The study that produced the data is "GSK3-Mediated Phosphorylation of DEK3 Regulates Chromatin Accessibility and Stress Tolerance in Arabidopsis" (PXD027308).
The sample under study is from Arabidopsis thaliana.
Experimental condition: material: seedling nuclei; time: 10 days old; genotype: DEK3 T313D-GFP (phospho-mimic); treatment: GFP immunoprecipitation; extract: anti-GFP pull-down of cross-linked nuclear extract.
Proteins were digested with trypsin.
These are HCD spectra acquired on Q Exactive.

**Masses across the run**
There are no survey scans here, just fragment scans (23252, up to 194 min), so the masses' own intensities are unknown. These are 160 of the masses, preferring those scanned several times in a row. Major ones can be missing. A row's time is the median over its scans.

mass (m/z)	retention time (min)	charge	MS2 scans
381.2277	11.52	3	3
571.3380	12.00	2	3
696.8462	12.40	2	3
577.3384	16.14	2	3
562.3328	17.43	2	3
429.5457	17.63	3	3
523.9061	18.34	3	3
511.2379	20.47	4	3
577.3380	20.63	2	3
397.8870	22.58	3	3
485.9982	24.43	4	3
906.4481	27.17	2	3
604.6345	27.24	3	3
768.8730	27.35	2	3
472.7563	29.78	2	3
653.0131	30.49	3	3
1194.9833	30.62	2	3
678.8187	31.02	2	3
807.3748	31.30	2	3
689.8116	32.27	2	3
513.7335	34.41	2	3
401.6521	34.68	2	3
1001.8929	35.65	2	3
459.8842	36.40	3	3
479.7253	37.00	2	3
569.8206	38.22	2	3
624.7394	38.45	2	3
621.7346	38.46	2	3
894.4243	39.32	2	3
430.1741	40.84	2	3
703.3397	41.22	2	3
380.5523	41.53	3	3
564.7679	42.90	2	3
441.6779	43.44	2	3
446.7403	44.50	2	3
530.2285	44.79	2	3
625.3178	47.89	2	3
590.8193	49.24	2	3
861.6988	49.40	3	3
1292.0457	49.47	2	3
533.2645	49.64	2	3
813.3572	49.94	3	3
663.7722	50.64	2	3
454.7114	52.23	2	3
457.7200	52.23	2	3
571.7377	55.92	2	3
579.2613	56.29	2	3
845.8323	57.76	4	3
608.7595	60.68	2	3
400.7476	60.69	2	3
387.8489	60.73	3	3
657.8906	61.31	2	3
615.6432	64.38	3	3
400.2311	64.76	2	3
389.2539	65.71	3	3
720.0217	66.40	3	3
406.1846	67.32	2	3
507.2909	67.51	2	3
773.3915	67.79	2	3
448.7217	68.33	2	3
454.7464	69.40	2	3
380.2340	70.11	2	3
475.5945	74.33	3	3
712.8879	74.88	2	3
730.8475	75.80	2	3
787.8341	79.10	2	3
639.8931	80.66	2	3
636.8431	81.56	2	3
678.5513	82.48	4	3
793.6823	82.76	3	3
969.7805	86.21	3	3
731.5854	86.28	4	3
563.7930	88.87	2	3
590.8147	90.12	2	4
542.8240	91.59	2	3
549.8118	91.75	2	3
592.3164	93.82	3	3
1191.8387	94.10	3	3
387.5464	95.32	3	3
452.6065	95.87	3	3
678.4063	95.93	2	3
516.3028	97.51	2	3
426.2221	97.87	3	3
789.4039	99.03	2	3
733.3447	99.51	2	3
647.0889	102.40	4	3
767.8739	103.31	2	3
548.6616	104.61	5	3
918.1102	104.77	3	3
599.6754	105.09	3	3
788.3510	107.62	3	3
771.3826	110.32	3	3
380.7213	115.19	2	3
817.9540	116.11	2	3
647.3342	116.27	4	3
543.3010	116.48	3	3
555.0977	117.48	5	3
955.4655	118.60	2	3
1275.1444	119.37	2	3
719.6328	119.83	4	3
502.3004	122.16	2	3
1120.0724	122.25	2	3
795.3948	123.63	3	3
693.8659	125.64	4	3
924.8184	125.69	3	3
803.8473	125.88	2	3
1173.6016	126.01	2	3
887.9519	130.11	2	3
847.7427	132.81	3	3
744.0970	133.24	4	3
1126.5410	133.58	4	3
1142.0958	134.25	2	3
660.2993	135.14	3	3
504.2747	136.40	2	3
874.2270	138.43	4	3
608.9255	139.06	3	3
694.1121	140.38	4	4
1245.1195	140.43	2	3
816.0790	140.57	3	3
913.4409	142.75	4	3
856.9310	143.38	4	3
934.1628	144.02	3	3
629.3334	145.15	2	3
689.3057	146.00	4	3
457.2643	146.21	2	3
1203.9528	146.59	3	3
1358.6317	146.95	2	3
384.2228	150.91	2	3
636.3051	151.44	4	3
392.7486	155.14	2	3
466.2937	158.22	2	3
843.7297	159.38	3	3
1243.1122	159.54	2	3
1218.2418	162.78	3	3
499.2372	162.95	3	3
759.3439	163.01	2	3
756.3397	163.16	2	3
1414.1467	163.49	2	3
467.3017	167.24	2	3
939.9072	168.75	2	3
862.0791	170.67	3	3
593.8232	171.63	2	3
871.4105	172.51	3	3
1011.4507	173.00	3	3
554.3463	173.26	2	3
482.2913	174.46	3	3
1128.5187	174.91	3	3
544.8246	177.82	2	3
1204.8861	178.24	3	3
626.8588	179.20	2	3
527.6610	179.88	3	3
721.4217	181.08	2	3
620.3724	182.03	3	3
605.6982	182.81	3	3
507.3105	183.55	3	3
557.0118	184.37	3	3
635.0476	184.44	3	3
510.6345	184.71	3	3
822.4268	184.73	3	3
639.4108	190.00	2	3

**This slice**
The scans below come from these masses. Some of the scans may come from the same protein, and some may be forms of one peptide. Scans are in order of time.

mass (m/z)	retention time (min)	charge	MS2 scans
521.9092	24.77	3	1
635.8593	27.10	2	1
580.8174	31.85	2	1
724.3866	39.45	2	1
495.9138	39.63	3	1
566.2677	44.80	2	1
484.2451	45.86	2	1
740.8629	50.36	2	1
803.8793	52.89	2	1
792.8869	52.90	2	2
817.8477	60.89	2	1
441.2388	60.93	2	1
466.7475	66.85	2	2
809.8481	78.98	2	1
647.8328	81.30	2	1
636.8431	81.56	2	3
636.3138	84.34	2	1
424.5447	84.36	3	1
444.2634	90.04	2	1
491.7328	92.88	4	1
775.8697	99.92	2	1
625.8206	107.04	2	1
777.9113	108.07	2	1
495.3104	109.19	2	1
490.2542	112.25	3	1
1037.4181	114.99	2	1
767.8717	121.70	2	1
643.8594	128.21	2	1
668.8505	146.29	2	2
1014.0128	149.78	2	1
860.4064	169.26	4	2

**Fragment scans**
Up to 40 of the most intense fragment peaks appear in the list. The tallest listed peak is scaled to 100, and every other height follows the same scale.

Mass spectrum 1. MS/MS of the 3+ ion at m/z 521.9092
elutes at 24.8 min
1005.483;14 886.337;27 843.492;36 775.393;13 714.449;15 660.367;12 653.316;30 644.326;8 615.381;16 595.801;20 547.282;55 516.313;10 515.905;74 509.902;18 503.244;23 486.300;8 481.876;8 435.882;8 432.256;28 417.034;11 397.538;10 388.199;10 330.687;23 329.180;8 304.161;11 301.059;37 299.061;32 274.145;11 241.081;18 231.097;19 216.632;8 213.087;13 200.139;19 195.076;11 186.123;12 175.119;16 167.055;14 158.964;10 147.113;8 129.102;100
Candidates, best first: {"EEDGKTEDIDKER": 0.99}
Matched peaks:
y1 +R	175.119
y2 +E	304.161
y3 +K	432.256
y3++	216.632
y4 +D	547.282
y4++	274.145
y5 +I	660.367
y5++	330.687
y6 +D	775.393
y6++	388.199
y8 +TE	1005.483
y8++	503.244
y10++ +GK	595.801
y10+++	397.538
y11++ +D	653.316
y11+++	435.882
b2-H2O	241.081
b8-H2O	886.337
a2	231.097
precursor-H2O+++	515.905
int(GK)	186.123

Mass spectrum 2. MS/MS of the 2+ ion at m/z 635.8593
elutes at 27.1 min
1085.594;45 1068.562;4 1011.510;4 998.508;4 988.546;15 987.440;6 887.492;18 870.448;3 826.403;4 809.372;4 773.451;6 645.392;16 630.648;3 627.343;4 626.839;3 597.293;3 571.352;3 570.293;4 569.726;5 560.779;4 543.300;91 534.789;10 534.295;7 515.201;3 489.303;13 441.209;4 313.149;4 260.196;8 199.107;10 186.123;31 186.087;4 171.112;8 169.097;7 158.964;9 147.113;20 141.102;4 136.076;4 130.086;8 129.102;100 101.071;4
Candidates, best first: {"GKPTNQGVTQLK": 0.99}
Matched peaks:
y1 +K	147.113
y2 +L	260.196
y4 +TQ	489.303
y6 +GV	645.392
y7 +Q	773.451
y8 +N	887.492
y9 +T	988.546
y10 +P	1085.594
y10++	543.300
b2 +GK	186.123
y1-H2O	129.102
y1-NH3	130.086
y10-NH3	1068.562
y10-H2O++	534.295
y10-NH3++	534.789
b2-NH3	169.097
precursor-NH3++	627.343
int(PT-CO)	171.112
int(QG)	186.087
int(PT)	199.107
int(PTN)	313.149
int(PTNQ)	441.209
Imm-Q	101.071

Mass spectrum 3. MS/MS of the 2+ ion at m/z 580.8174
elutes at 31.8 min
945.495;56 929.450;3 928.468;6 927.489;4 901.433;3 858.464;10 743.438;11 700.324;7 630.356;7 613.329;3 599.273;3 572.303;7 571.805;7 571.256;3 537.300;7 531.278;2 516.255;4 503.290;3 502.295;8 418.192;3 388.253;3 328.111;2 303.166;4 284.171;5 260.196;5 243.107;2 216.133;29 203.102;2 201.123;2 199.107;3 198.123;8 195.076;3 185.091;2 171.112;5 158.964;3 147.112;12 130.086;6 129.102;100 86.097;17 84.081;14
Candidates, best first: {"SKSDLQNQLK": 0.99}
Matched peaks:
y1 +K	147.112
y2 +L	260.196
y3 +Q	388.253
y4 +N	502.295
y5 +Q	630.356
y6 +L	743.438
y7 +D	858.464
y8 +S	945.495
y9++ +K	537.300
b2 +SK	216.133
b3 +S	303.166
b4 +D	418.192
b5 +L	531.278
b8 +QNQ	901.433
y1-H2O	129.102
y1-NH3	130.086
y5-NH3	613.329
y8-H2O	927.489
y8-NH3	928.468
b2-H2O	198.123
b2-NH3	199.107
precursor-H2O++	571.805
precursor-NH3++	572.303
int(QN)	243.107
Imm-K-NH3	84.081
Imm-L/I	86.097

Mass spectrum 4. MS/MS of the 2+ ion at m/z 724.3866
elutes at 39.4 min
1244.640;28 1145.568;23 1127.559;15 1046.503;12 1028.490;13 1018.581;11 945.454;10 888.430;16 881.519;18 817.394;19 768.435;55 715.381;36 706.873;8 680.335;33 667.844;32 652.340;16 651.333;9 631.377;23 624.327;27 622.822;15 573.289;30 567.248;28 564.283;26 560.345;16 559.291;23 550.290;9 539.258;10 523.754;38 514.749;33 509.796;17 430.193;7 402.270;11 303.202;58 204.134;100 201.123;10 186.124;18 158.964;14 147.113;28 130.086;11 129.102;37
Candidates, best first: {"LSGGDHIHAGTVVGK": 0.99}
Matched peaks:
y1 +K	147.113
y2 +G	204.134
y3 +V	303.202
y4 +V	402.270
y6 +GT	560.345
y7 +A	631.377
y8 +H	768.435
y9 +I	881.519
y10 +H	1018.581
y10++	509.796
y13++ +GGD	624.327
y14++ +S	667.844
b2 +LS	201.123
b5 +GGD	430.193
b6 +H	567.248
b7 +I	680.335
b8 +H	817.394
b9 +A	888.430
b10 +G	945.454
b11 +T	1046.503
b11++	523.754
b12 +V	1145.568
b12++	573.289
b13 +V	1244.640
b13++	622.822
b14++ +G	651.333
y1-H2O	129.102
y1-NH3	130.086
y2-H2O	186.124
b11-H2O	1028.490
b11-H2O++	514.749
b12-H2O	1127.559
b12-H2O++	564.283
a6	539.258
a7	652.340
precursor-H2O++	715.381

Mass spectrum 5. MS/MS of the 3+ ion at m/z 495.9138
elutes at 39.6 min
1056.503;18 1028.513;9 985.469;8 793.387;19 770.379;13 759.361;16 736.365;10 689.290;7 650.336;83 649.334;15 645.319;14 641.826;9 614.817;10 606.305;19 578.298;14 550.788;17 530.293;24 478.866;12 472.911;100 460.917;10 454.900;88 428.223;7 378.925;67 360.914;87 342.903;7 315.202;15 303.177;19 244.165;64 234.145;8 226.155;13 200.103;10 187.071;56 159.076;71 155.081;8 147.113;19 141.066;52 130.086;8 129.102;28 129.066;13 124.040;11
Candidates, best first: no peptide assigned

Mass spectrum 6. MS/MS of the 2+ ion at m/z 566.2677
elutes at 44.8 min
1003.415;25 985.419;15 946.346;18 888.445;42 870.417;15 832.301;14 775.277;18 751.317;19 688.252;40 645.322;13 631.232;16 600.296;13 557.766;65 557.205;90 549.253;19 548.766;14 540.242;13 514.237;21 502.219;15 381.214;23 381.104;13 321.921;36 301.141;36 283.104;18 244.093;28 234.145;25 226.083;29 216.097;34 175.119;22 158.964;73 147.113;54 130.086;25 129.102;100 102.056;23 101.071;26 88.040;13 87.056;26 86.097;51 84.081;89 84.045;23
Candidates, best first: {"NEDKLEFSK with a sodium ion in place of a proton (+21.982 Da); the site is not settled": 0.90}
Matched peaks:
y1 +K	147.113
y2 +S	234.145
y3 +F	381.214
y5 +LE(+21.98)	645.322
y7 +DK	888.445
b2 +NE	244.093
b5 +DKL	600.296
b6 +E(+21.98)	751.317
b8 +FS	985.419
y1-H2O	129.102
y1-NH3	130.086
b2-H2O	226.083
a1	87.056
a2	216.097
Imm-E-H2O	84.045
Imm-K-NH3	84.081
Imm-L/I	86.097
Imm-D	88.040
Imm-E	102.056

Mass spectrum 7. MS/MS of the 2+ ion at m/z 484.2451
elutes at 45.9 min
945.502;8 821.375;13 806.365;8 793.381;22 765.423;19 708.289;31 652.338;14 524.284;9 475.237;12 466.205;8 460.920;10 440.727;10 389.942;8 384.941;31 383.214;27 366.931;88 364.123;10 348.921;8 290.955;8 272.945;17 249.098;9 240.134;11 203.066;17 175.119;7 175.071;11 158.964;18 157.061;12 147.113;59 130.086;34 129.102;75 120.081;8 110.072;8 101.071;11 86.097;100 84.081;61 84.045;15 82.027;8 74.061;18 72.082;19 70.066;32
Candidates, best first: not identified

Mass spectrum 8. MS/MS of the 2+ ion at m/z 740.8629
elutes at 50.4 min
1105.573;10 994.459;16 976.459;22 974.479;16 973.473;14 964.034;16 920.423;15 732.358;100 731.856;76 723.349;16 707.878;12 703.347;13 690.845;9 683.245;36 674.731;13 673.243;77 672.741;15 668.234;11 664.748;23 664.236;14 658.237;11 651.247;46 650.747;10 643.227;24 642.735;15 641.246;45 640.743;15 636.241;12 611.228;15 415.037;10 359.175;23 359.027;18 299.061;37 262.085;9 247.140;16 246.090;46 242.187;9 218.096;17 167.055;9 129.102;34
Candidates, best first: unidentified

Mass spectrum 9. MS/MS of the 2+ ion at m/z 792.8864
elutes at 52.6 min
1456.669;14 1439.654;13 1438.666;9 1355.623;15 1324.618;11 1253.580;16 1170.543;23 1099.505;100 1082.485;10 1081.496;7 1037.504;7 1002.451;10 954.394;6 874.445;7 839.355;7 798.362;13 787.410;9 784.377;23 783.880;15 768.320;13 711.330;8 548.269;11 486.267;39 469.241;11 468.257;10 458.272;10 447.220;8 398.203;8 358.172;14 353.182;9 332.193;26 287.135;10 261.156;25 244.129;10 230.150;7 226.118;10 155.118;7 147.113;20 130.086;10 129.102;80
Candidates, best first: {"KTGQAPGFSYTDANK": 0.99}
Matched peaks:
y1 +K	147.113
y2 +N	261.156
y3 +A	332.193
y4 +D	447.220
y5 +T	548.269
y6 +Y	711.330
y7 +S	798.362
y9 +GF	1002.451
y10 +P	1099.505
y11 +A	1170.543
y13 +GQ	1355.623
y14 +T	1456.669
b2 +KT	230.150
b5 +GQA	486.267
b8 +PGF	787.410
b9 +S	874.445
b10 +Y	1037.504
b12 +TD	1253.580
b13 +A	1324.618
b14 +N	1438.666
y1-H2O	129.102
y1-NH3	130.086
y2-NH3	244.129
y10-H2O	1081.496
y10-NH3	1082.485
y14-NH3	1439.654
b4-NH3	398.203
b5-H2O	468.257
b5-NH3	469.241
a5	458.272
precursor-H2O++	783.880
precursor-NH3++	784.377
int(APG)	226.118
int(TGQ)	287.135
int(TGQA)	358.172

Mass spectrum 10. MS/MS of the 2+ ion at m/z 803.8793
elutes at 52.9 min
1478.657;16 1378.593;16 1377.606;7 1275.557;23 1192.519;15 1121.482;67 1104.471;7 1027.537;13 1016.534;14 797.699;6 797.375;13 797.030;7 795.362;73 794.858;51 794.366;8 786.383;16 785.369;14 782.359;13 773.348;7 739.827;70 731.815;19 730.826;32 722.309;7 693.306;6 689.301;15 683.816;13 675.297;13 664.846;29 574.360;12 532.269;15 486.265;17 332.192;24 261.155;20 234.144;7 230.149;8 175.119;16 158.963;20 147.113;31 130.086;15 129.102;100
Against scan 9, this peptide measures about 21.99 Da heavier. The peaks in common include that scan's b2, b5, y1, y2 and y3. Moved by the same mass: that scan's b12 to 1275.557, y10 to 1121.482, y11 to 1192.519, y13 to 1377.606, y14 to 1478.657.
Candidates, best first: {"KTGQAPGFSYTDANK with a sodium ion in place of a proton (+21.982 Da) (unlocalised)": 0.90}
Matched peaks:
y1 +K	147.113
y2 +N	261.155
y3 +A	332.192
y10	1121.482
y11 +A	1192.519
y13 +GQ	1377.606
y13++	689.301
y14 +T	1478.657
y14++	739.827
b2 +KT	230.149
b5 +GQA	486.265
b12	1275.557
b14++ +AN	730.826
y1-H2O	129.102
y1-NH3	130.086
b14-NH3++	722.309
precursor-NH3++	795.362

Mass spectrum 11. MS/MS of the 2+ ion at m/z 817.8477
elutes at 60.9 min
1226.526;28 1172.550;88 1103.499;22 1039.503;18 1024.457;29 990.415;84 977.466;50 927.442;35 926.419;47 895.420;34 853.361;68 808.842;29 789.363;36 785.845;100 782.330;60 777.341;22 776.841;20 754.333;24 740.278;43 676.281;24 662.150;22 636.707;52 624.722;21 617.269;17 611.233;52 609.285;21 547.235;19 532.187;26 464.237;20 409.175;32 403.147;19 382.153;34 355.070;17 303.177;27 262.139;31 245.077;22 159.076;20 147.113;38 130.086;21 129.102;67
Candidates, best first: {"ASEDELHLESDM(+15.99)DK": 0.99}
Matched peaks:
y1 +K	147.113
y2 +D	262.139
y3 +M(+15.99)	409.175
y5 +SD	611.233
y6 +E	740.278
y7 +L	853.361
y8 +H	990.415
y9 +L	1103.499
b2 +AS	159.076
b4 +ED	403.147
b5 +E	532.187
b7 +LH	782.330
b8 +L	895.420
b9 +E	1024.457
b11 +SD	1226.526
y1-H2O	129.102
y1-NH3	130.086
y5-CH4SO	547.235
y6-CH4SO	676.281
y7-CH4SO	789.363
y8-CH4SO	926.419
y9-CH4SO	1039.503
a7	754.333
precursor-CH4SO++	785.845
precursor-H2O++	808.842
int(ED)	245.077

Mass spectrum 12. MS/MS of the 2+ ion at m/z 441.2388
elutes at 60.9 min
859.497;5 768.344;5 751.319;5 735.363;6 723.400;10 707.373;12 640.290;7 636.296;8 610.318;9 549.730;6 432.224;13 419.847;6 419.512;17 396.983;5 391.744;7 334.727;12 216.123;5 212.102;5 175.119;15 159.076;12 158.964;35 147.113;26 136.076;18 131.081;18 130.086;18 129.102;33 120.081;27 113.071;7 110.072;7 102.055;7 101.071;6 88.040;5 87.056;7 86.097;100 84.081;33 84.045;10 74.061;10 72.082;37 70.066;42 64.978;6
Candidates, best first: {"GTLDAVGVK + a sodium ion in place of a proton (+21.982 Da) (site open)": 0.80}
Matched peaks:
y1 +K	147.113
y6	610.318
y7 +L	723.400
b2 +GT	159.076
b7	636.296
b8 +V	735.363
y1-H2O	129.102
y1-NH3	130.086
a2	131.081
a8	707.373
Imm-V	72.082
Imm-T	74.061
Imm-K-NH3	84.081
Imm-L/I	86.097

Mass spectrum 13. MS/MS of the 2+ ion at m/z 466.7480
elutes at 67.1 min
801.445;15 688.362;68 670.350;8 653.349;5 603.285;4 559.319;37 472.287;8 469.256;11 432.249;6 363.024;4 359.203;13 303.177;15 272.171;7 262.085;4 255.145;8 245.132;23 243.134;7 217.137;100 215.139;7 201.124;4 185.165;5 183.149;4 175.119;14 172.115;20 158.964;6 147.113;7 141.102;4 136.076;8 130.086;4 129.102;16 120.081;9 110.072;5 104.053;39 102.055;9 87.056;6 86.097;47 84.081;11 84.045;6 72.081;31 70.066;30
Candidates, best first: {"MLESISPR": 0.99}
Matched peaks:
y1 +R	175.119
y2 +P	272.171
y3 +S	359.203
y4 +I	472.287
y5 +S	559.319
y6 +E	688.362
y7 +L	801.445
b2 +ML	245.132
y2-NH3	255.145
y6-H2O	670.350
a2	217.137
int(SI)	201.124
int(LE-CO)	215.139
int(LE)	243.134
Imm-P	70.066
Imm-E-H2O	84.045
Imm-L/I	86.097
Imm-E	102.055
Imm-M	104.053

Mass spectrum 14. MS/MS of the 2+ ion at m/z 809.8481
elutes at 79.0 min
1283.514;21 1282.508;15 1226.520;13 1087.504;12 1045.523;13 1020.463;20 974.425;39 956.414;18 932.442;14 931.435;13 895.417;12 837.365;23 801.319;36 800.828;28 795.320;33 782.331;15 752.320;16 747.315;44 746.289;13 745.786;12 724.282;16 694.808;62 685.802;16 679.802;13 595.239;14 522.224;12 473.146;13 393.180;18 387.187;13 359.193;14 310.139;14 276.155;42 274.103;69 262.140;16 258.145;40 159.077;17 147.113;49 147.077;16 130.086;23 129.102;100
Against scan 11, this peptide measures about 16.00 Da lighter. The peaks in common include that scan's b2, b7, b8, b11, y1 and y2. Shifted by that mass: scan 11's y3 to 393.180, y5 to 595.239, y6 to 724.282, y7 to 837.365, y8 to 974.425.
Candidates, best first: {"ASEDELHLESDMDK": 0.99}
Matched peaks:
y1 +K	147.113
y2 +D	262.140
y3 +M	393.180
y5 +SD	595.239
y6 +E	724.282
y7 +L	837.365
y8 +H	974.425
y9 +L	1087.504
b2 +AS	159.077
b7	782.331
b8 +L	895.417
b11 +ESD	1226.520
y1-H2O	129.102
y1-NH3	130.086
y8-H2O	956.414

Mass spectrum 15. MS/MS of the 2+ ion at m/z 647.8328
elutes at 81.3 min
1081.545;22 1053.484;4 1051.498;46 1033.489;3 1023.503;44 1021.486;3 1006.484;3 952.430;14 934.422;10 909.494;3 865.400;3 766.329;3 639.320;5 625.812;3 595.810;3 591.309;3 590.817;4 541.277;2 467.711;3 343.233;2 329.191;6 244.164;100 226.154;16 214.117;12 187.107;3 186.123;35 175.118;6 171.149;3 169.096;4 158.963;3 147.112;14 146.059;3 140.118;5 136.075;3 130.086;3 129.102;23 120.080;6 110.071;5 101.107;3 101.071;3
Candidates, best first: {"NVGDATSVVSVPK with a sodium ion in place of a proton (+21.982 Da) (unlocalised)": 0.90}
Matched peaks:
y1 +K	147.112
y2 +P	244.164
y3 +V	343.233
y11	1081.545
y11++	541.277
b2 +NV	214.117
b8	766.329
b9 +V	865.400
b10 +S	952.430
b11 +V	1051.498
y1-H2O	129.102
y1-NH3	130.086
y2-H2O	226.154
b10-H2O	934.422
b11-H2O	1033.489
a2	186.123
a11	1023.503
precursor-NH3++	639.320
int(SV-H2O)	169.096
int(SV)	187.107
Imm-K	101.107

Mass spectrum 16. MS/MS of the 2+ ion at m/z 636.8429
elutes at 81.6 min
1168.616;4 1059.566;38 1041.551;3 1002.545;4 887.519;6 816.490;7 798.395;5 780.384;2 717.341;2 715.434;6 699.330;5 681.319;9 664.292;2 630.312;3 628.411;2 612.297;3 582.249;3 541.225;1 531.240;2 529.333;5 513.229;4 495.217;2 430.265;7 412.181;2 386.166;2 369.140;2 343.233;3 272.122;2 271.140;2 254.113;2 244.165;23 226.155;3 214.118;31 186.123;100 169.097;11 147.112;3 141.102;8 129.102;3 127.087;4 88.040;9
Relative to scan 15, this peptide measures about 21.98 Da lighter. Recurring here: scan 15's b2, y1, y2 and y3. Moved by the same mass: that scan's y11 to 1059.566.
Candidates, best first: {"NVGDATSVVSVPK": 0.99}
Matched peaks:
y1 +K	147.112
y2 +P	244.165
y3 +V	343.233
y4 +S	430.265
y5 +V	529.333
y7 +SV	715.434
y9 +AT	887.519
y10 +D	1002.545
y11 +G	1059.566
b2 +NV	214.118
b3 +G	271.140
b4 +D	386.166
y1-H2O	129.102
y2-H2O	226.155
y11-H2O	1041.551
b3-NH3	254.113
b4-NH3	369.140
b6-NH3	541.225
a2	186.123
int(VGD)	272.122
Imm-D	88.040

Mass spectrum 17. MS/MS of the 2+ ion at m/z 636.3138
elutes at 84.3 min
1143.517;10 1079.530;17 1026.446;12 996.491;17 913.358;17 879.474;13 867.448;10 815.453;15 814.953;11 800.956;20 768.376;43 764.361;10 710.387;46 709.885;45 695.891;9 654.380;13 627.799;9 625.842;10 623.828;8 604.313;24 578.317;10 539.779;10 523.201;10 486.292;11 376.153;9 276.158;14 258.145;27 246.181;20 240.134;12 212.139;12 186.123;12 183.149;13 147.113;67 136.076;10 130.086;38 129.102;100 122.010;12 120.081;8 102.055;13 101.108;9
Candidates, best first: {"KM[+15.9949]EVPYC[+45.9877]IVK": 0.90}
Matched peaks:
y1 +K	147.113
y2 +V	246.181
y6	768.376
y7 +V	867.448
y8 +E	996.491
y9 +M[+15.9949]	1143.517
b6	764.361
b7 +C[+45.9877]	913.358
b8 +I	1026.446
y1-H2O	129.102
y1-NH3	130.086
y9-CH4SO	1079.530
b2-CH4SO	212.139
a1	101.108
precursor-CH4SO++	604.313
precursor-NH3++	627.799
int(M[+15.9949]EV)	376.153
int(PYC[+45.9877]I)	523.201
Imm-E	102.055
Imm-Y	136.076

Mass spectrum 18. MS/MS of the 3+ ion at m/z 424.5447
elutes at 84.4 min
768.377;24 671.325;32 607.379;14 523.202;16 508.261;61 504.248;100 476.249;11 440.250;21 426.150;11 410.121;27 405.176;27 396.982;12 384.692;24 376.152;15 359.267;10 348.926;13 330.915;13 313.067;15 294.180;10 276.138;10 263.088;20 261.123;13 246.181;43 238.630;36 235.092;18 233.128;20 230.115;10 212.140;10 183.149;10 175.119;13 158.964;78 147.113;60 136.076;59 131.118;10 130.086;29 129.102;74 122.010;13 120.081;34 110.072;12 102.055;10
Same neutral mass as scan 17, in a different charge state and at about the same time. Recurring here: scan 17's y1, y2 and y6.
Candidates, best first: {"KM[+15.9949]EVPYC[+45.9877]IVK": 0.90}
Matched peaks:
y1 +K	147.113
y2 +V	246.181
y3 +I	359.267
y4 +C[+45.9877]	508.261
y5 +Y	671.325
y6 +P	768.377
y6++	384.692
b2 +KM[+15.9949]	276.138
b3 +E	405.176
b4 +V	504.248
y1-H2O	129.102
y1-NH3	130.086
b2-CH4SO	212.140
b4-CH4SO	440.250
a4	476.249
int(PY-CO)	233.128
int(C[+45.9877]I-CO)	235.092
int(PY)	261.123
int(C[+45.9877]I)	263.088
int(YC[+45.9877])	313.067
int(M[+15.9949]EV)	376.152
int(PYC[+45.9877])	410.121
int(YC[+45.9877]I)	426.150
int(PYC[+45.9877]I)	523.202
Imm-E	102.055
Imm-Y	136.076

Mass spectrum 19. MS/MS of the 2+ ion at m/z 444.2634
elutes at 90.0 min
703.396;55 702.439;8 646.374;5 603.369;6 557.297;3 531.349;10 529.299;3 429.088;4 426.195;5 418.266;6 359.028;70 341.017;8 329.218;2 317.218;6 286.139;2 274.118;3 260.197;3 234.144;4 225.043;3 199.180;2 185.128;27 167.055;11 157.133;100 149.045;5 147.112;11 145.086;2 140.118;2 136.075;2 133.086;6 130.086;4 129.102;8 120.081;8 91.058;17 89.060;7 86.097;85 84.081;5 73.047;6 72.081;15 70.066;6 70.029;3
Candidates, best first: {"LAGDLTGIK": 0.85}
Matched peaks:
y1 +K	147.112
y2 +I	260.197
y3 +G	317.218
y4 +T	418.266
y5 +L	531.349
y6 +D	646.374
y7 +G	703.396
b2 +LA	185.128
y1-H2O	129.102
y1-NH3	130.086
a2	157.133
int(GDL)	286.139
Imm-K-NH3	84.081
Imm-L/I	86.097

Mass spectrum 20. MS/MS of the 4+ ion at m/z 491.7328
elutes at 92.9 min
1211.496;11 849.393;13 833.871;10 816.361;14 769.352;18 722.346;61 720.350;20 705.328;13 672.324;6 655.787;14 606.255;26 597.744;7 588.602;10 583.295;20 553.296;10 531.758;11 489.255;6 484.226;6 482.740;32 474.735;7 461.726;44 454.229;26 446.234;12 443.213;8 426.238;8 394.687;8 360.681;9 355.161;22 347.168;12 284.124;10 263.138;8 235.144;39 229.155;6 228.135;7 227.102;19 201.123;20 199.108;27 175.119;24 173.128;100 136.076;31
Candidates, best first: {"SIPEGAVVC[+45.9877]NVEHHVGDR": 0.90}
Matched peaks:
y1 +R	175.119
y3 +GD	347.168
y4 +V	446.234
y5 +H	583.295
y6 +H	720.350
y6++	360.681
y7 +E	849.393
y8++ +V	474.735
y9++ +N	531.758
y10 +C[+45.9877]	1211.496
y10++	606.255
y11++ +V	655.787
y12++ +V	705.328
y14++ +GA	769.352
y15++ +E	833.871
y16+++ +P	588.602
b2 +SI	201.123
y10-NH3++	597.744
a2	173.128
int(PE-CO)	199.108
int(PE)	227.102
int(GAV)	228.135
int(PEG)	284.124
int(PEGA)	355.161
int(PEGAV)	454.229
int(PEGAVV)	553.296

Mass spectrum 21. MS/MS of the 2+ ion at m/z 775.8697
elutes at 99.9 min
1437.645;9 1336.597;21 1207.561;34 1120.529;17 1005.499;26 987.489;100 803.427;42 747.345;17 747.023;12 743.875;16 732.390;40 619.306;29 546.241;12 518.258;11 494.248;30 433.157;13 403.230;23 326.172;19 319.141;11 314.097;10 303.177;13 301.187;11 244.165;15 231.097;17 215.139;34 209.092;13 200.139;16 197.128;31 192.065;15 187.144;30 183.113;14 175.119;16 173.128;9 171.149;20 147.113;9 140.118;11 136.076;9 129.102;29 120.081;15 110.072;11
Candidates, best first: {"ITESDW(+15.99)ALTDVER": 0.90}
Matched peaks:
y1 +R	175.119
y3 +VE	403.230
y4 +D	518.258
y5 +T	619.306
y6 +L	732.390
y7 +A	803.427
y8 +W(+15.99)	1005.499
y9 +D	1120.529
y10 +S	1207.561
y11 +E	1336.597
y12 +T	1437.645
b2 +IT	215.139
b5 +ESD	546.241
y8-H2O	987.489
y8-H2O++	494.248
b2-H2O	197.128
b3-H2O	326.172
a2	187.144
int(TE)	231.097
int(TESD)	433.157

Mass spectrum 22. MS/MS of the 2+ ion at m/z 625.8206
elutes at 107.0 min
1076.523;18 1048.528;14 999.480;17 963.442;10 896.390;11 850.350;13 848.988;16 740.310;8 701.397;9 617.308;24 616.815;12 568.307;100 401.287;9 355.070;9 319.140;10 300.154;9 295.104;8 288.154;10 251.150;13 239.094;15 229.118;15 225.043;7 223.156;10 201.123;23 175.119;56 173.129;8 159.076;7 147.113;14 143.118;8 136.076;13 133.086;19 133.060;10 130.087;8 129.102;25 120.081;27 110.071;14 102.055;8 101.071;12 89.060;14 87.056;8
Candidates, best first: {"DLAVEGNEIIR with a sodium ion in place of a proton (+21.982 Da); the site is not settled": 0.90}
Matched peaks:
y1 +R	175.119
y3 +II	401.287
y6 +GNE	701.397
y10++	568.307
b2 +DL	229.118
b3 +A	300.154
b8	850.350
b9 +I	963.442
b10 +I	1076.523
a2	201.123
a10	1048.528
precursor-H2O++	616.815
precursor-NH3++	617.308
Imm-N	87.056
Imm-E	102.055

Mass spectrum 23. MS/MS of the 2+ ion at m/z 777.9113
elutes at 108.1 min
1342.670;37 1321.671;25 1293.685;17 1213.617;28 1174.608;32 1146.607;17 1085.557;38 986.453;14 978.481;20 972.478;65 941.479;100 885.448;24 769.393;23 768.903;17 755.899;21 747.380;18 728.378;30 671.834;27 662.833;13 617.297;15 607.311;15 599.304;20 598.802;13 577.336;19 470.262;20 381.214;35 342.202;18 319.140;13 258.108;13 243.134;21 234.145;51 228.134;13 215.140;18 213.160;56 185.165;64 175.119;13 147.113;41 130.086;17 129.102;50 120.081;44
Candidates, best first: unknown

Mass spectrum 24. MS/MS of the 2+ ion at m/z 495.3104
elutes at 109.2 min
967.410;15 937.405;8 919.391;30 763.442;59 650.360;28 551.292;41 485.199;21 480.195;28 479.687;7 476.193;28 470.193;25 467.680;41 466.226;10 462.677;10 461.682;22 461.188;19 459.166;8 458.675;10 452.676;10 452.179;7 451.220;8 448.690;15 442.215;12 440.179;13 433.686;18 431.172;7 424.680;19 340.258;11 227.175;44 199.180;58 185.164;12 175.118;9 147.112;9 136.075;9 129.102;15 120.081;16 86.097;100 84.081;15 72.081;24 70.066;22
Candidates, best first: {"LILVGVGYR": 0.70}
Matched peaks:
y1 +R	175.118
y5	551.292
y6 +V	650.360
y7 +L	763.442
b2 +LI	227.175
b3 +L	340.258
a2	199.180
Imm-V	72.081
Imm-L/I	86.097
Imm-Y	136.075

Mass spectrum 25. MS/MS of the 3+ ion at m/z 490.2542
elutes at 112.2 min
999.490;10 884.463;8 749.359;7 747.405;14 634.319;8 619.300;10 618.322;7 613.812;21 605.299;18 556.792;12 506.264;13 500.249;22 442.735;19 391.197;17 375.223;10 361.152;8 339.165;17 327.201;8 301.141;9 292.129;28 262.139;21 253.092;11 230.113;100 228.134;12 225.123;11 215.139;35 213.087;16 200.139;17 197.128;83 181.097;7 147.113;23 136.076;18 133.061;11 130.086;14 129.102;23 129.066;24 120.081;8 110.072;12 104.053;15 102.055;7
Candidates, best first: {"EINLDHLQMLDK": 0.99}
Matched peaks:
y1 +K	147.113
y2 +D	262.139
y3 +L	375.223
y4 +M	506.264
y5 +Q	634.319
y6 +L	747.405
y7 +H	884.463
y7++	442.735
y8 +D	999.490
y8++	500.249
y9++ +L	556.792
y10++ +N	613.812
y1-H2O	129.102
y1-NH3	130.086
y10-NH3++	605.299
b2-H2O	225.123
b3-H2O	339.165
a1	102.055
a2	215.139
int(IN-CO)	200.139
int(IN)	228.134
int(DH)	253.092
Imm-M	104.053
Imm-H	110.072

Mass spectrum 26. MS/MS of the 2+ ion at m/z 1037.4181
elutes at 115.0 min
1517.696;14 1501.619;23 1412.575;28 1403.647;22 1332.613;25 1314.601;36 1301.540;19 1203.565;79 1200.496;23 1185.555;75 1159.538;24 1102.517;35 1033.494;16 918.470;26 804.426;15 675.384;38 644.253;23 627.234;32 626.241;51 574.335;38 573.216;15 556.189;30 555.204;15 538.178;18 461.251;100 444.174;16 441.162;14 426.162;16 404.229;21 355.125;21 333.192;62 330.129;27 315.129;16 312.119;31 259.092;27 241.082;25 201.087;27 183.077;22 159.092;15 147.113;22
Candidates, best first: {"EAEENAETS(+79.97)DNETLGAWK": 0.99}
Matched peaks:
y1 +K	147.113
y2 +W	333.192
y3 +A	404.229
y4 +G	461.251
y5 +L	574.335
y6 +T	675.384
y7 +E	804.426
y8 +N	918.470
y9 +D	1033.494
y10 +S(+79.97)	1200.496
y11 +T	1301.540
y13 +AE	1501.619
b2 +EA	201.087
b3 +E	330.129
b5 +EN	573.216
b6 +A	644.253
y10-H3PO4	1102.517
y11-H3PO4	1203.565
y12-H3PO4	1332.613
y12-H2O	1412.575
y13-H3PO4	1403.647
y14-H3PO4	1517.696
b2-H2O	183.077
b3-H2O	312.119
b4-H2O	441.162
b5-H2O	555.204
b5-NH3	556.189
b6-H2O	626.241
int(EE-H2O)	241.082
int(EE)	259.092
int(ENA)	315.129
int(AEEN)	444.174
Imm-W	159.092

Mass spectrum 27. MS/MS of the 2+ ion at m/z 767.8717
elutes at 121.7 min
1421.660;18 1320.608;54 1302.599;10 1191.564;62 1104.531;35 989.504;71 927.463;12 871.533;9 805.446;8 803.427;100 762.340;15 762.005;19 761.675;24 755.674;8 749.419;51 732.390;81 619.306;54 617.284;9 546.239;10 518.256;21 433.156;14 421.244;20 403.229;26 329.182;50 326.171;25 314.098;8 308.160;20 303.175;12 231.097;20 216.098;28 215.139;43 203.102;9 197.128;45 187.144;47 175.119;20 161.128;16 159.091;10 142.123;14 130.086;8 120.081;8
Relative to scan 21, the neutral mass is about 16.00 Da lighter. Shared peaks include scan 21's b2, b5, y1, y3, y4, y5, y6 and y7. Moved by the same mass: scan 21's y8 to 989.504, y9 to 1104.531, y10 to 1191.564, y11 to 1320.608, y12 to 1421.660.
Candidates, best first: {"ITESDWALTDVER": 0.99}
Matched peaks:
y1 +R	175.119
y3 +VE	403.229
y4 +D	518.256
y5 +T	619.306
y6 +L	732.390
y7 +A	803.427
y8 +W	989.504
y9 +D	1104.531
y10 +S	1191.564
y11 +E	1320.608
y12 +T	1421.660
b2 +IT	215.139
b5 +ESD	546.239
y11-H2O	1302.599
b2-H2O	197.128
b3-H2O	326.171
a2	187.144
int(TE-CO)	203.102
int(TE)	231.097
int(TESD)	433.156
Imm-W	159.091

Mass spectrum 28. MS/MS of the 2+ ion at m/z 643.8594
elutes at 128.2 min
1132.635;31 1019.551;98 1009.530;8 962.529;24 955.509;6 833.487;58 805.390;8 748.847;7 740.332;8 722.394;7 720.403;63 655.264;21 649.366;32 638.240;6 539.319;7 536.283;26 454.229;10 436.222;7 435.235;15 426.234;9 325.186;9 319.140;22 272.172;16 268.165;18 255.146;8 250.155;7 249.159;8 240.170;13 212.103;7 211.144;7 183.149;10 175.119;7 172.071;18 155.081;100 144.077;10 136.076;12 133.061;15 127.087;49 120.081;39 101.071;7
Candidates, best first: {"GPLGELALTYPR": 0.99}
Matched peaks:
y1 +R	175.119
y2 +P	272.172
y3 +Y	435.235
y4 +T	536.283
y5 +L	649.366
y6 +A	720.403
y7 +L	833.487
y8 +E	962.529
y9 +G	1019.551
y10 +L	1132.635
b2 +GP	155.081
b3 +L	268.165
b4 +G	325.186
b5 +E	454.229
y2-NH3	255.146
b3-H2O	250.155
b5-H2O	436.222
a2	127.087
a3	240.170
a5	426.234
int(PL-CO)	183.149
int(PL)	211.144
Imm-Y	136.076

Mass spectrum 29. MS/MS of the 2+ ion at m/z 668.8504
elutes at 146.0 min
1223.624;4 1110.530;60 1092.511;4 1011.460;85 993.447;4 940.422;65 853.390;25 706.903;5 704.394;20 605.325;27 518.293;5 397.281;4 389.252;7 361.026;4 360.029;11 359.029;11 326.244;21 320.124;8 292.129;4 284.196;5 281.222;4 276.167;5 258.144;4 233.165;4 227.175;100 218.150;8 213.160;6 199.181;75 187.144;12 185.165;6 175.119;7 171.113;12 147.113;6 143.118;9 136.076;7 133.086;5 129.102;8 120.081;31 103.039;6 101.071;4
Candidates, best first: {"LLVASC[+45.9877]VSEITR": 0.90}
Matched peaks:
y1 +R	175.119
y2 +T	276.167
y3 +I	389.252
y4 +E	518.293
y5 +S	605.325
y6 +V	704.394
y7 +C[+45.9877]	853.390
y8 +S	940.422
y9 +A	1011.460
y10 +V	1110.530
y11 +L	1223.624
b2 +LL	227.175
b3 +V	326.244
b4 +A	397.281
y9-H2O	993.447
y10-H2O	1092.511
a2	199.181
int(VA-CO)	143.118
int(VA)	171.113
int(LV-CO)	185.165
int(LV)	213.160
int(VAS)	258.144
int(LVA)	284.196

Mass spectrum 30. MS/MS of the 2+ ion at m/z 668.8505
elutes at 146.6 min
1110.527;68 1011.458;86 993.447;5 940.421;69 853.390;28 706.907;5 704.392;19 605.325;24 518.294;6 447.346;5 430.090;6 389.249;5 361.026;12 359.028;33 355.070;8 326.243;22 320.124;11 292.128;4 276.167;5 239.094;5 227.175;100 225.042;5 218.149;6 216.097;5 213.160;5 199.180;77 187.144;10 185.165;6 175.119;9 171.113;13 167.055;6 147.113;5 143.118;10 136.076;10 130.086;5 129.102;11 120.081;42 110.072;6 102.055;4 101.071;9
The same precursor as scan 29. Shared peaks include scan 29's y3, y4, y5, y6, y7, y8, y9 and y10.
Candidates, best first: {"LLVASC[+45.9877]VSEITR": 0.90}
Matched peaks:
y1 +R	175.119
y2 +T	276.167
y3 +I	389.249
y4 +E	518.294
y5 +S	605.325
y6 +V	704.392
y7 +C[+45.9877]	853.390
y8 +S	940.421
y9 +A	1011.458
y10 +V	1110.527
b2 +LL	227.175
b3 +V	326.243
y9-H2O	993.447
a2	199.180
int(VA-CO)	143.118
int(VA)	171.113
int(LV-CO)	185.165
int(LV)	213.160
Imm-E	102.055

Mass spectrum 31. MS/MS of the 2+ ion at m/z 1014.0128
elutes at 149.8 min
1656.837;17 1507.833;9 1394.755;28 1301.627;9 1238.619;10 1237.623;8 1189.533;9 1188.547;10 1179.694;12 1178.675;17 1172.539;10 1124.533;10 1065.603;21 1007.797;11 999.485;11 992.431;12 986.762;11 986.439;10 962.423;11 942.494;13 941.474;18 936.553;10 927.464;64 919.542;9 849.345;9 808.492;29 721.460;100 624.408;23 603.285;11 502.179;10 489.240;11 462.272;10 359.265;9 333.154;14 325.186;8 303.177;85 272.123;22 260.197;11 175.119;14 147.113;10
Candidates, best first: {"EAAVC[+45.9877]LSELEQSPPPAVLK": 0.90}
Matched peaks:
y1 +K	147.113
y2 +L	260.197
y3 +V	359.265
y6 +PPA	624.408
y7 +P	721.460
y8 +S	808.492
y9 +Q	936.553
y10 +E	1065.603
y11 +L	1178.675
y13 +SE	1394.755
y14 +L	1507.833
y15 +C[+45.9877]	1656.837
b3 +EAA	272.123
b8	849.345
b9 +L	962.423
b5-H2O	502.179
int(PPPAV)	462.272

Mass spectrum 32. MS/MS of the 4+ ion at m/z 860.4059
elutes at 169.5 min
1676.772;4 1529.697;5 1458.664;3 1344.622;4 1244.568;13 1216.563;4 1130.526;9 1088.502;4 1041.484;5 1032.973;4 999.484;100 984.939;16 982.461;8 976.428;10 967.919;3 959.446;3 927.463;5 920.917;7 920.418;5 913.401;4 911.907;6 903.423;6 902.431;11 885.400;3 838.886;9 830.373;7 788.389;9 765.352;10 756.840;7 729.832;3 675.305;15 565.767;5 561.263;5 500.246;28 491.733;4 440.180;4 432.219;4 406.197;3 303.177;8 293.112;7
Candidates, best first: no peptide assigned

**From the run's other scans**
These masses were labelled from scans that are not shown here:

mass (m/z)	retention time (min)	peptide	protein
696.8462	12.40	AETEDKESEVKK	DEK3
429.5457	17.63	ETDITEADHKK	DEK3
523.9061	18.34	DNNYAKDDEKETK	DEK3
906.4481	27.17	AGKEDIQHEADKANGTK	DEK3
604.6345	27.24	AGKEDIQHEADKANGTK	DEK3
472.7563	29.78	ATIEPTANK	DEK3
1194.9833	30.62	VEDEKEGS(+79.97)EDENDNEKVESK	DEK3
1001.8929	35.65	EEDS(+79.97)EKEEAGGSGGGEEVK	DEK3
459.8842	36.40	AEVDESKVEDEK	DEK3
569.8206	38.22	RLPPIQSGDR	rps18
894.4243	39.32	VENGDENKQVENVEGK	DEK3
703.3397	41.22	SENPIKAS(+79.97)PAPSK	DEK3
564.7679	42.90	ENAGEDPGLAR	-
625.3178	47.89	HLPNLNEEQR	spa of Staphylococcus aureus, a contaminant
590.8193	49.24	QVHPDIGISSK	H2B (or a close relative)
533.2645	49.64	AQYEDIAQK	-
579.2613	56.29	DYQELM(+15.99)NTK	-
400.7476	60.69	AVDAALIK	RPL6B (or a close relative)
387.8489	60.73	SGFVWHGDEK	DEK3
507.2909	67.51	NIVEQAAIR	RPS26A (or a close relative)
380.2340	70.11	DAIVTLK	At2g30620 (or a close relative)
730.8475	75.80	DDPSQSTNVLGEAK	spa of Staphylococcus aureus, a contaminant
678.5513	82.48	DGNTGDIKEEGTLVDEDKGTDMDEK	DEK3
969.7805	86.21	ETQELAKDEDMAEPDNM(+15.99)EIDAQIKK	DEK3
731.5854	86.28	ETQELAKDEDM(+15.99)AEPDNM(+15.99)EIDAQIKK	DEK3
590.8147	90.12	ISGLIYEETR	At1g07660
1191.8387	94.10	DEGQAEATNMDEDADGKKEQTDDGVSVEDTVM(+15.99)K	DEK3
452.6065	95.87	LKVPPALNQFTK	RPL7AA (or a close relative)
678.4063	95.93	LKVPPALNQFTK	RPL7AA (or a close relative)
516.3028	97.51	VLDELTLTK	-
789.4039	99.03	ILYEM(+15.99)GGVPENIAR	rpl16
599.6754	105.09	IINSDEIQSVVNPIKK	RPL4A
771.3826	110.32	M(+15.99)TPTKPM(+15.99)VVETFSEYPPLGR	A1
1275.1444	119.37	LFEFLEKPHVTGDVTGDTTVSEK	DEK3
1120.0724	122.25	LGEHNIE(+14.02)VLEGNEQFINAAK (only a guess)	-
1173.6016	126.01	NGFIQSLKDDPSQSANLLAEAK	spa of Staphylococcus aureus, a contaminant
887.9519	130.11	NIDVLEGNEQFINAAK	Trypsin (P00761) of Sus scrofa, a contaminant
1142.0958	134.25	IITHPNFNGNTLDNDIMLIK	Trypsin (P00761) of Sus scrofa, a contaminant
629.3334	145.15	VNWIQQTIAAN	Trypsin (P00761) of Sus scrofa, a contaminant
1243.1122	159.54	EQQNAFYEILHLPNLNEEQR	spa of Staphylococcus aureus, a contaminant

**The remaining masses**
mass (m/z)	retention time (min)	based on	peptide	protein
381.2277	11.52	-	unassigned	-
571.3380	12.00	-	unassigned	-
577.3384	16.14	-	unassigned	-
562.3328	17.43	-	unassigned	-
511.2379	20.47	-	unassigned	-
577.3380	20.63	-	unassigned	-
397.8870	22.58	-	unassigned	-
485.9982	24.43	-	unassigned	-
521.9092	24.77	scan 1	EEDGKTEDIDKER	PDS5A
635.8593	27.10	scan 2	GKPTNQGVTQLK	RPL15A (or a close relative)
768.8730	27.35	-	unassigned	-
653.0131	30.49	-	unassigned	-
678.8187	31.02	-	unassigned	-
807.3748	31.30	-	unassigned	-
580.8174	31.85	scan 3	SKSDLQNQLK	RPL35A
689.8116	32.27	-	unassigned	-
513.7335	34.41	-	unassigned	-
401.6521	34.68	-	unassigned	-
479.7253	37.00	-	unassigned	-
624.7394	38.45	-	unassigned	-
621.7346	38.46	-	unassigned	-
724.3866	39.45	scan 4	LSGGDHIHAGTVVGK	rbcL
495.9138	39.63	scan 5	unassigned	-
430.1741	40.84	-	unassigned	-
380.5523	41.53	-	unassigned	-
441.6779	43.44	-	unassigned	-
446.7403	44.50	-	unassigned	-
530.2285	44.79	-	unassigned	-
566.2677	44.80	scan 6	NEDKLEFSK and a sodium ion in place of a proton (+21.982 Da), position not fixed by the fragments	RPL7AA (or a close relative)
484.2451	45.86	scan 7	unassigned	-
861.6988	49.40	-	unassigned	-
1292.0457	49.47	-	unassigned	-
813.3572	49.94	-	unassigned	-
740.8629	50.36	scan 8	unassigned	-
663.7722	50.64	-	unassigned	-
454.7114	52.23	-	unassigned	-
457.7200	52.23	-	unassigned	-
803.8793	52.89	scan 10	KTGQAPGFSYTDANK and a sodium ion in place of a proton (+21.982 Da), position not fixed by the fragments	CYCS of Bos taurus, a contaminant
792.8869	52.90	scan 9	KTGQAPGFSYTDANK	CYCS of Bos taurus, a contaminant
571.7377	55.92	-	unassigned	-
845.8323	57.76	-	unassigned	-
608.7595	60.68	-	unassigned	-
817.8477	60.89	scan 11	ASEDELHLESDM(+15.99)DK	PDS5A
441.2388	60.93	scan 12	GTLDAVGVK and a sodium ion in place of a proton (+21.982 Da), position not fixed by the fragments (uncertain)	rps12-A, if the peptide is right
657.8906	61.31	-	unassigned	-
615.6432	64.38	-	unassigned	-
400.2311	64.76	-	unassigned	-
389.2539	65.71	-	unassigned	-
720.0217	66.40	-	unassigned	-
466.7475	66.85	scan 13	MLESISPR	PDS5A
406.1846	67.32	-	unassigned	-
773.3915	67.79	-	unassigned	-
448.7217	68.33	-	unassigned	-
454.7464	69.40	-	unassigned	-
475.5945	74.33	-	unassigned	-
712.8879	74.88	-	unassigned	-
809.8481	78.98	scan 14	ASEDELHLESDMDK	PDS5A
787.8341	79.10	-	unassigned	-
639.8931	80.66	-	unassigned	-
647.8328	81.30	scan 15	NVGDATSVVSVPK with a sodium ion in place of a proton (+21.982 Da); the site is not settled	PDS5A
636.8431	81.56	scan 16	NVGDATSVVSVPK	PDS5A
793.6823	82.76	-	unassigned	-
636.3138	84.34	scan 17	KM[+15.9949]EVPYC[+45.9877]IVK	RPL7AA (or a close relative)
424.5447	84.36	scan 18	KM[+15.9949]EVPYC[+45.9877]IVK	RPL7AA (or a close relative)
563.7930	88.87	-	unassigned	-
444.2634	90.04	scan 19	LAGDLTGIK	-
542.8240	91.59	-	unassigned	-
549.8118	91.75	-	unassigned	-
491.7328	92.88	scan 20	SIPEGAVVC[+45.9877]NVEHHVGDR	RPL8A
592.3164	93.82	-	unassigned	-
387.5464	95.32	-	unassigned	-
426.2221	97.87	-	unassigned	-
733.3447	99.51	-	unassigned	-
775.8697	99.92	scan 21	ITESDW(+15.99)ALTDVER	PDS5A
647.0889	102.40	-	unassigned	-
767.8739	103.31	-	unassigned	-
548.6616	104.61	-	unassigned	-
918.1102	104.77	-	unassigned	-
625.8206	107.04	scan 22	DLAVEGNEIIR + a sodium ion in place of a proton (+21.982 Da) (site open)	rbcL
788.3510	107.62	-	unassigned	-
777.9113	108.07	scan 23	unassigned	-
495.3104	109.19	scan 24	LILVGVGYR (uncertain)	RPL6, if the peptide is right
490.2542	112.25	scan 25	EINLDHLQMLDK	PDS5A
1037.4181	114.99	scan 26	EAEENAETS(+79.97)DNETLGAWK	PDS5A
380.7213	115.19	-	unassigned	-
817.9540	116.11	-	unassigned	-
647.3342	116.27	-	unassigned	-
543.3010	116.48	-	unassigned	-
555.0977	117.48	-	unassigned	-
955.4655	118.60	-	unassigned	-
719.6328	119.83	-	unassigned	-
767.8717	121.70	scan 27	ITESDWALTDVER	PDS5A
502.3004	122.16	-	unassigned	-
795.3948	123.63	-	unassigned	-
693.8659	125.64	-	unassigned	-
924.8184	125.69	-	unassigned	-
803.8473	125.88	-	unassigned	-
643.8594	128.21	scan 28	GPLGELALTYPR	RPL6
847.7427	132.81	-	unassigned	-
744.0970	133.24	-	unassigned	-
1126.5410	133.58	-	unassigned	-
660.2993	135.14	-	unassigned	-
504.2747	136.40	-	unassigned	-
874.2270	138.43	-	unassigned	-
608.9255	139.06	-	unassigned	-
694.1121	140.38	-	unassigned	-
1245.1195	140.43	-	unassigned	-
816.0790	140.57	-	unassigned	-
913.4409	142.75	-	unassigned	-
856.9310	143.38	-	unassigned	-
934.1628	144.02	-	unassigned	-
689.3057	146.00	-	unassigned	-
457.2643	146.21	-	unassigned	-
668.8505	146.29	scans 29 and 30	LLVASC[+45.9877]VSEITR	PDS5A
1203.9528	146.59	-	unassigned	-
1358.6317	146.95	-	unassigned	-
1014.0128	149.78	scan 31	EAAVC[+45.9877]LSELEQSPPPAVLK	PDS5A
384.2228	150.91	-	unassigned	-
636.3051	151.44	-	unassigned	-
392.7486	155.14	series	likely an ethoxylated polymer, one of a series with steps of C2H4O	-
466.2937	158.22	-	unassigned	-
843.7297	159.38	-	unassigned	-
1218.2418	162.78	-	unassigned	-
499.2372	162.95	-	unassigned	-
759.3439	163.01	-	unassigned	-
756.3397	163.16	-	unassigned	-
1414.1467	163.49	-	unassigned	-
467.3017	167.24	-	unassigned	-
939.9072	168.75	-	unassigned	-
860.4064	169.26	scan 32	unassigned	-
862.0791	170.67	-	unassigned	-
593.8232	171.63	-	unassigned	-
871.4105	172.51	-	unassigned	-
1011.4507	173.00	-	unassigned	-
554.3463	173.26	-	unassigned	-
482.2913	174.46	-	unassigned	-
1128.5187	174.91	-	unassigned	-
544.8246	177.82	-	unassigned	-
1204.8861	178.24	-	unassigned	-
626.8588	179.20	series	likely an ethoxylated polymer, one of a series with steps of C2H4O	-
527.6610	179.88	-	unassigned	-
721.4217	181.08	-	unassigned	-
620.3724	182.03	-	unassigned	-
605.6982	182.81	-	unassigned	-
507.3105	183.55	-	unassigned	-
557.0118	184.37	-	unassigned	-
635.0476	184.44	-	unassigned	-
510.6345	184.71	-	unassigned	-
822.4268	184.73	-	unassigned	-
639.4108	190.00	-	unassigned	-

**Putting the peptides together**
- Scans 1, 11, 13, 14, 15, 16, 21, 25, 26, 27, 29, 30 and 31: 9 peptides of Sister chromatid cohesion protein PDS5 homolog A (PDS5A, B6EUB3). These scans cover residues 32-50, 74-85, 1009-1021, 1190-1201, 1229-1241, 1265-1278, 1294-1301, 1313-1325 and 1576-1593 of its 1605 residues.
- Scans 4 and 22: 2 peptides of Ribulose bisphosphate carboxylase large chain (rbcL, O03042). These scans cover residues 320-334 and 436-446 of its 479 residues.
- Scans 6, 17 and 18: 2 peptides of Large ribosomal subunit protein eL8z (RPL7AA, P49692). These scans cover residues 167-176 and 200-208 of its 257 residues. Each could also come from a close relative.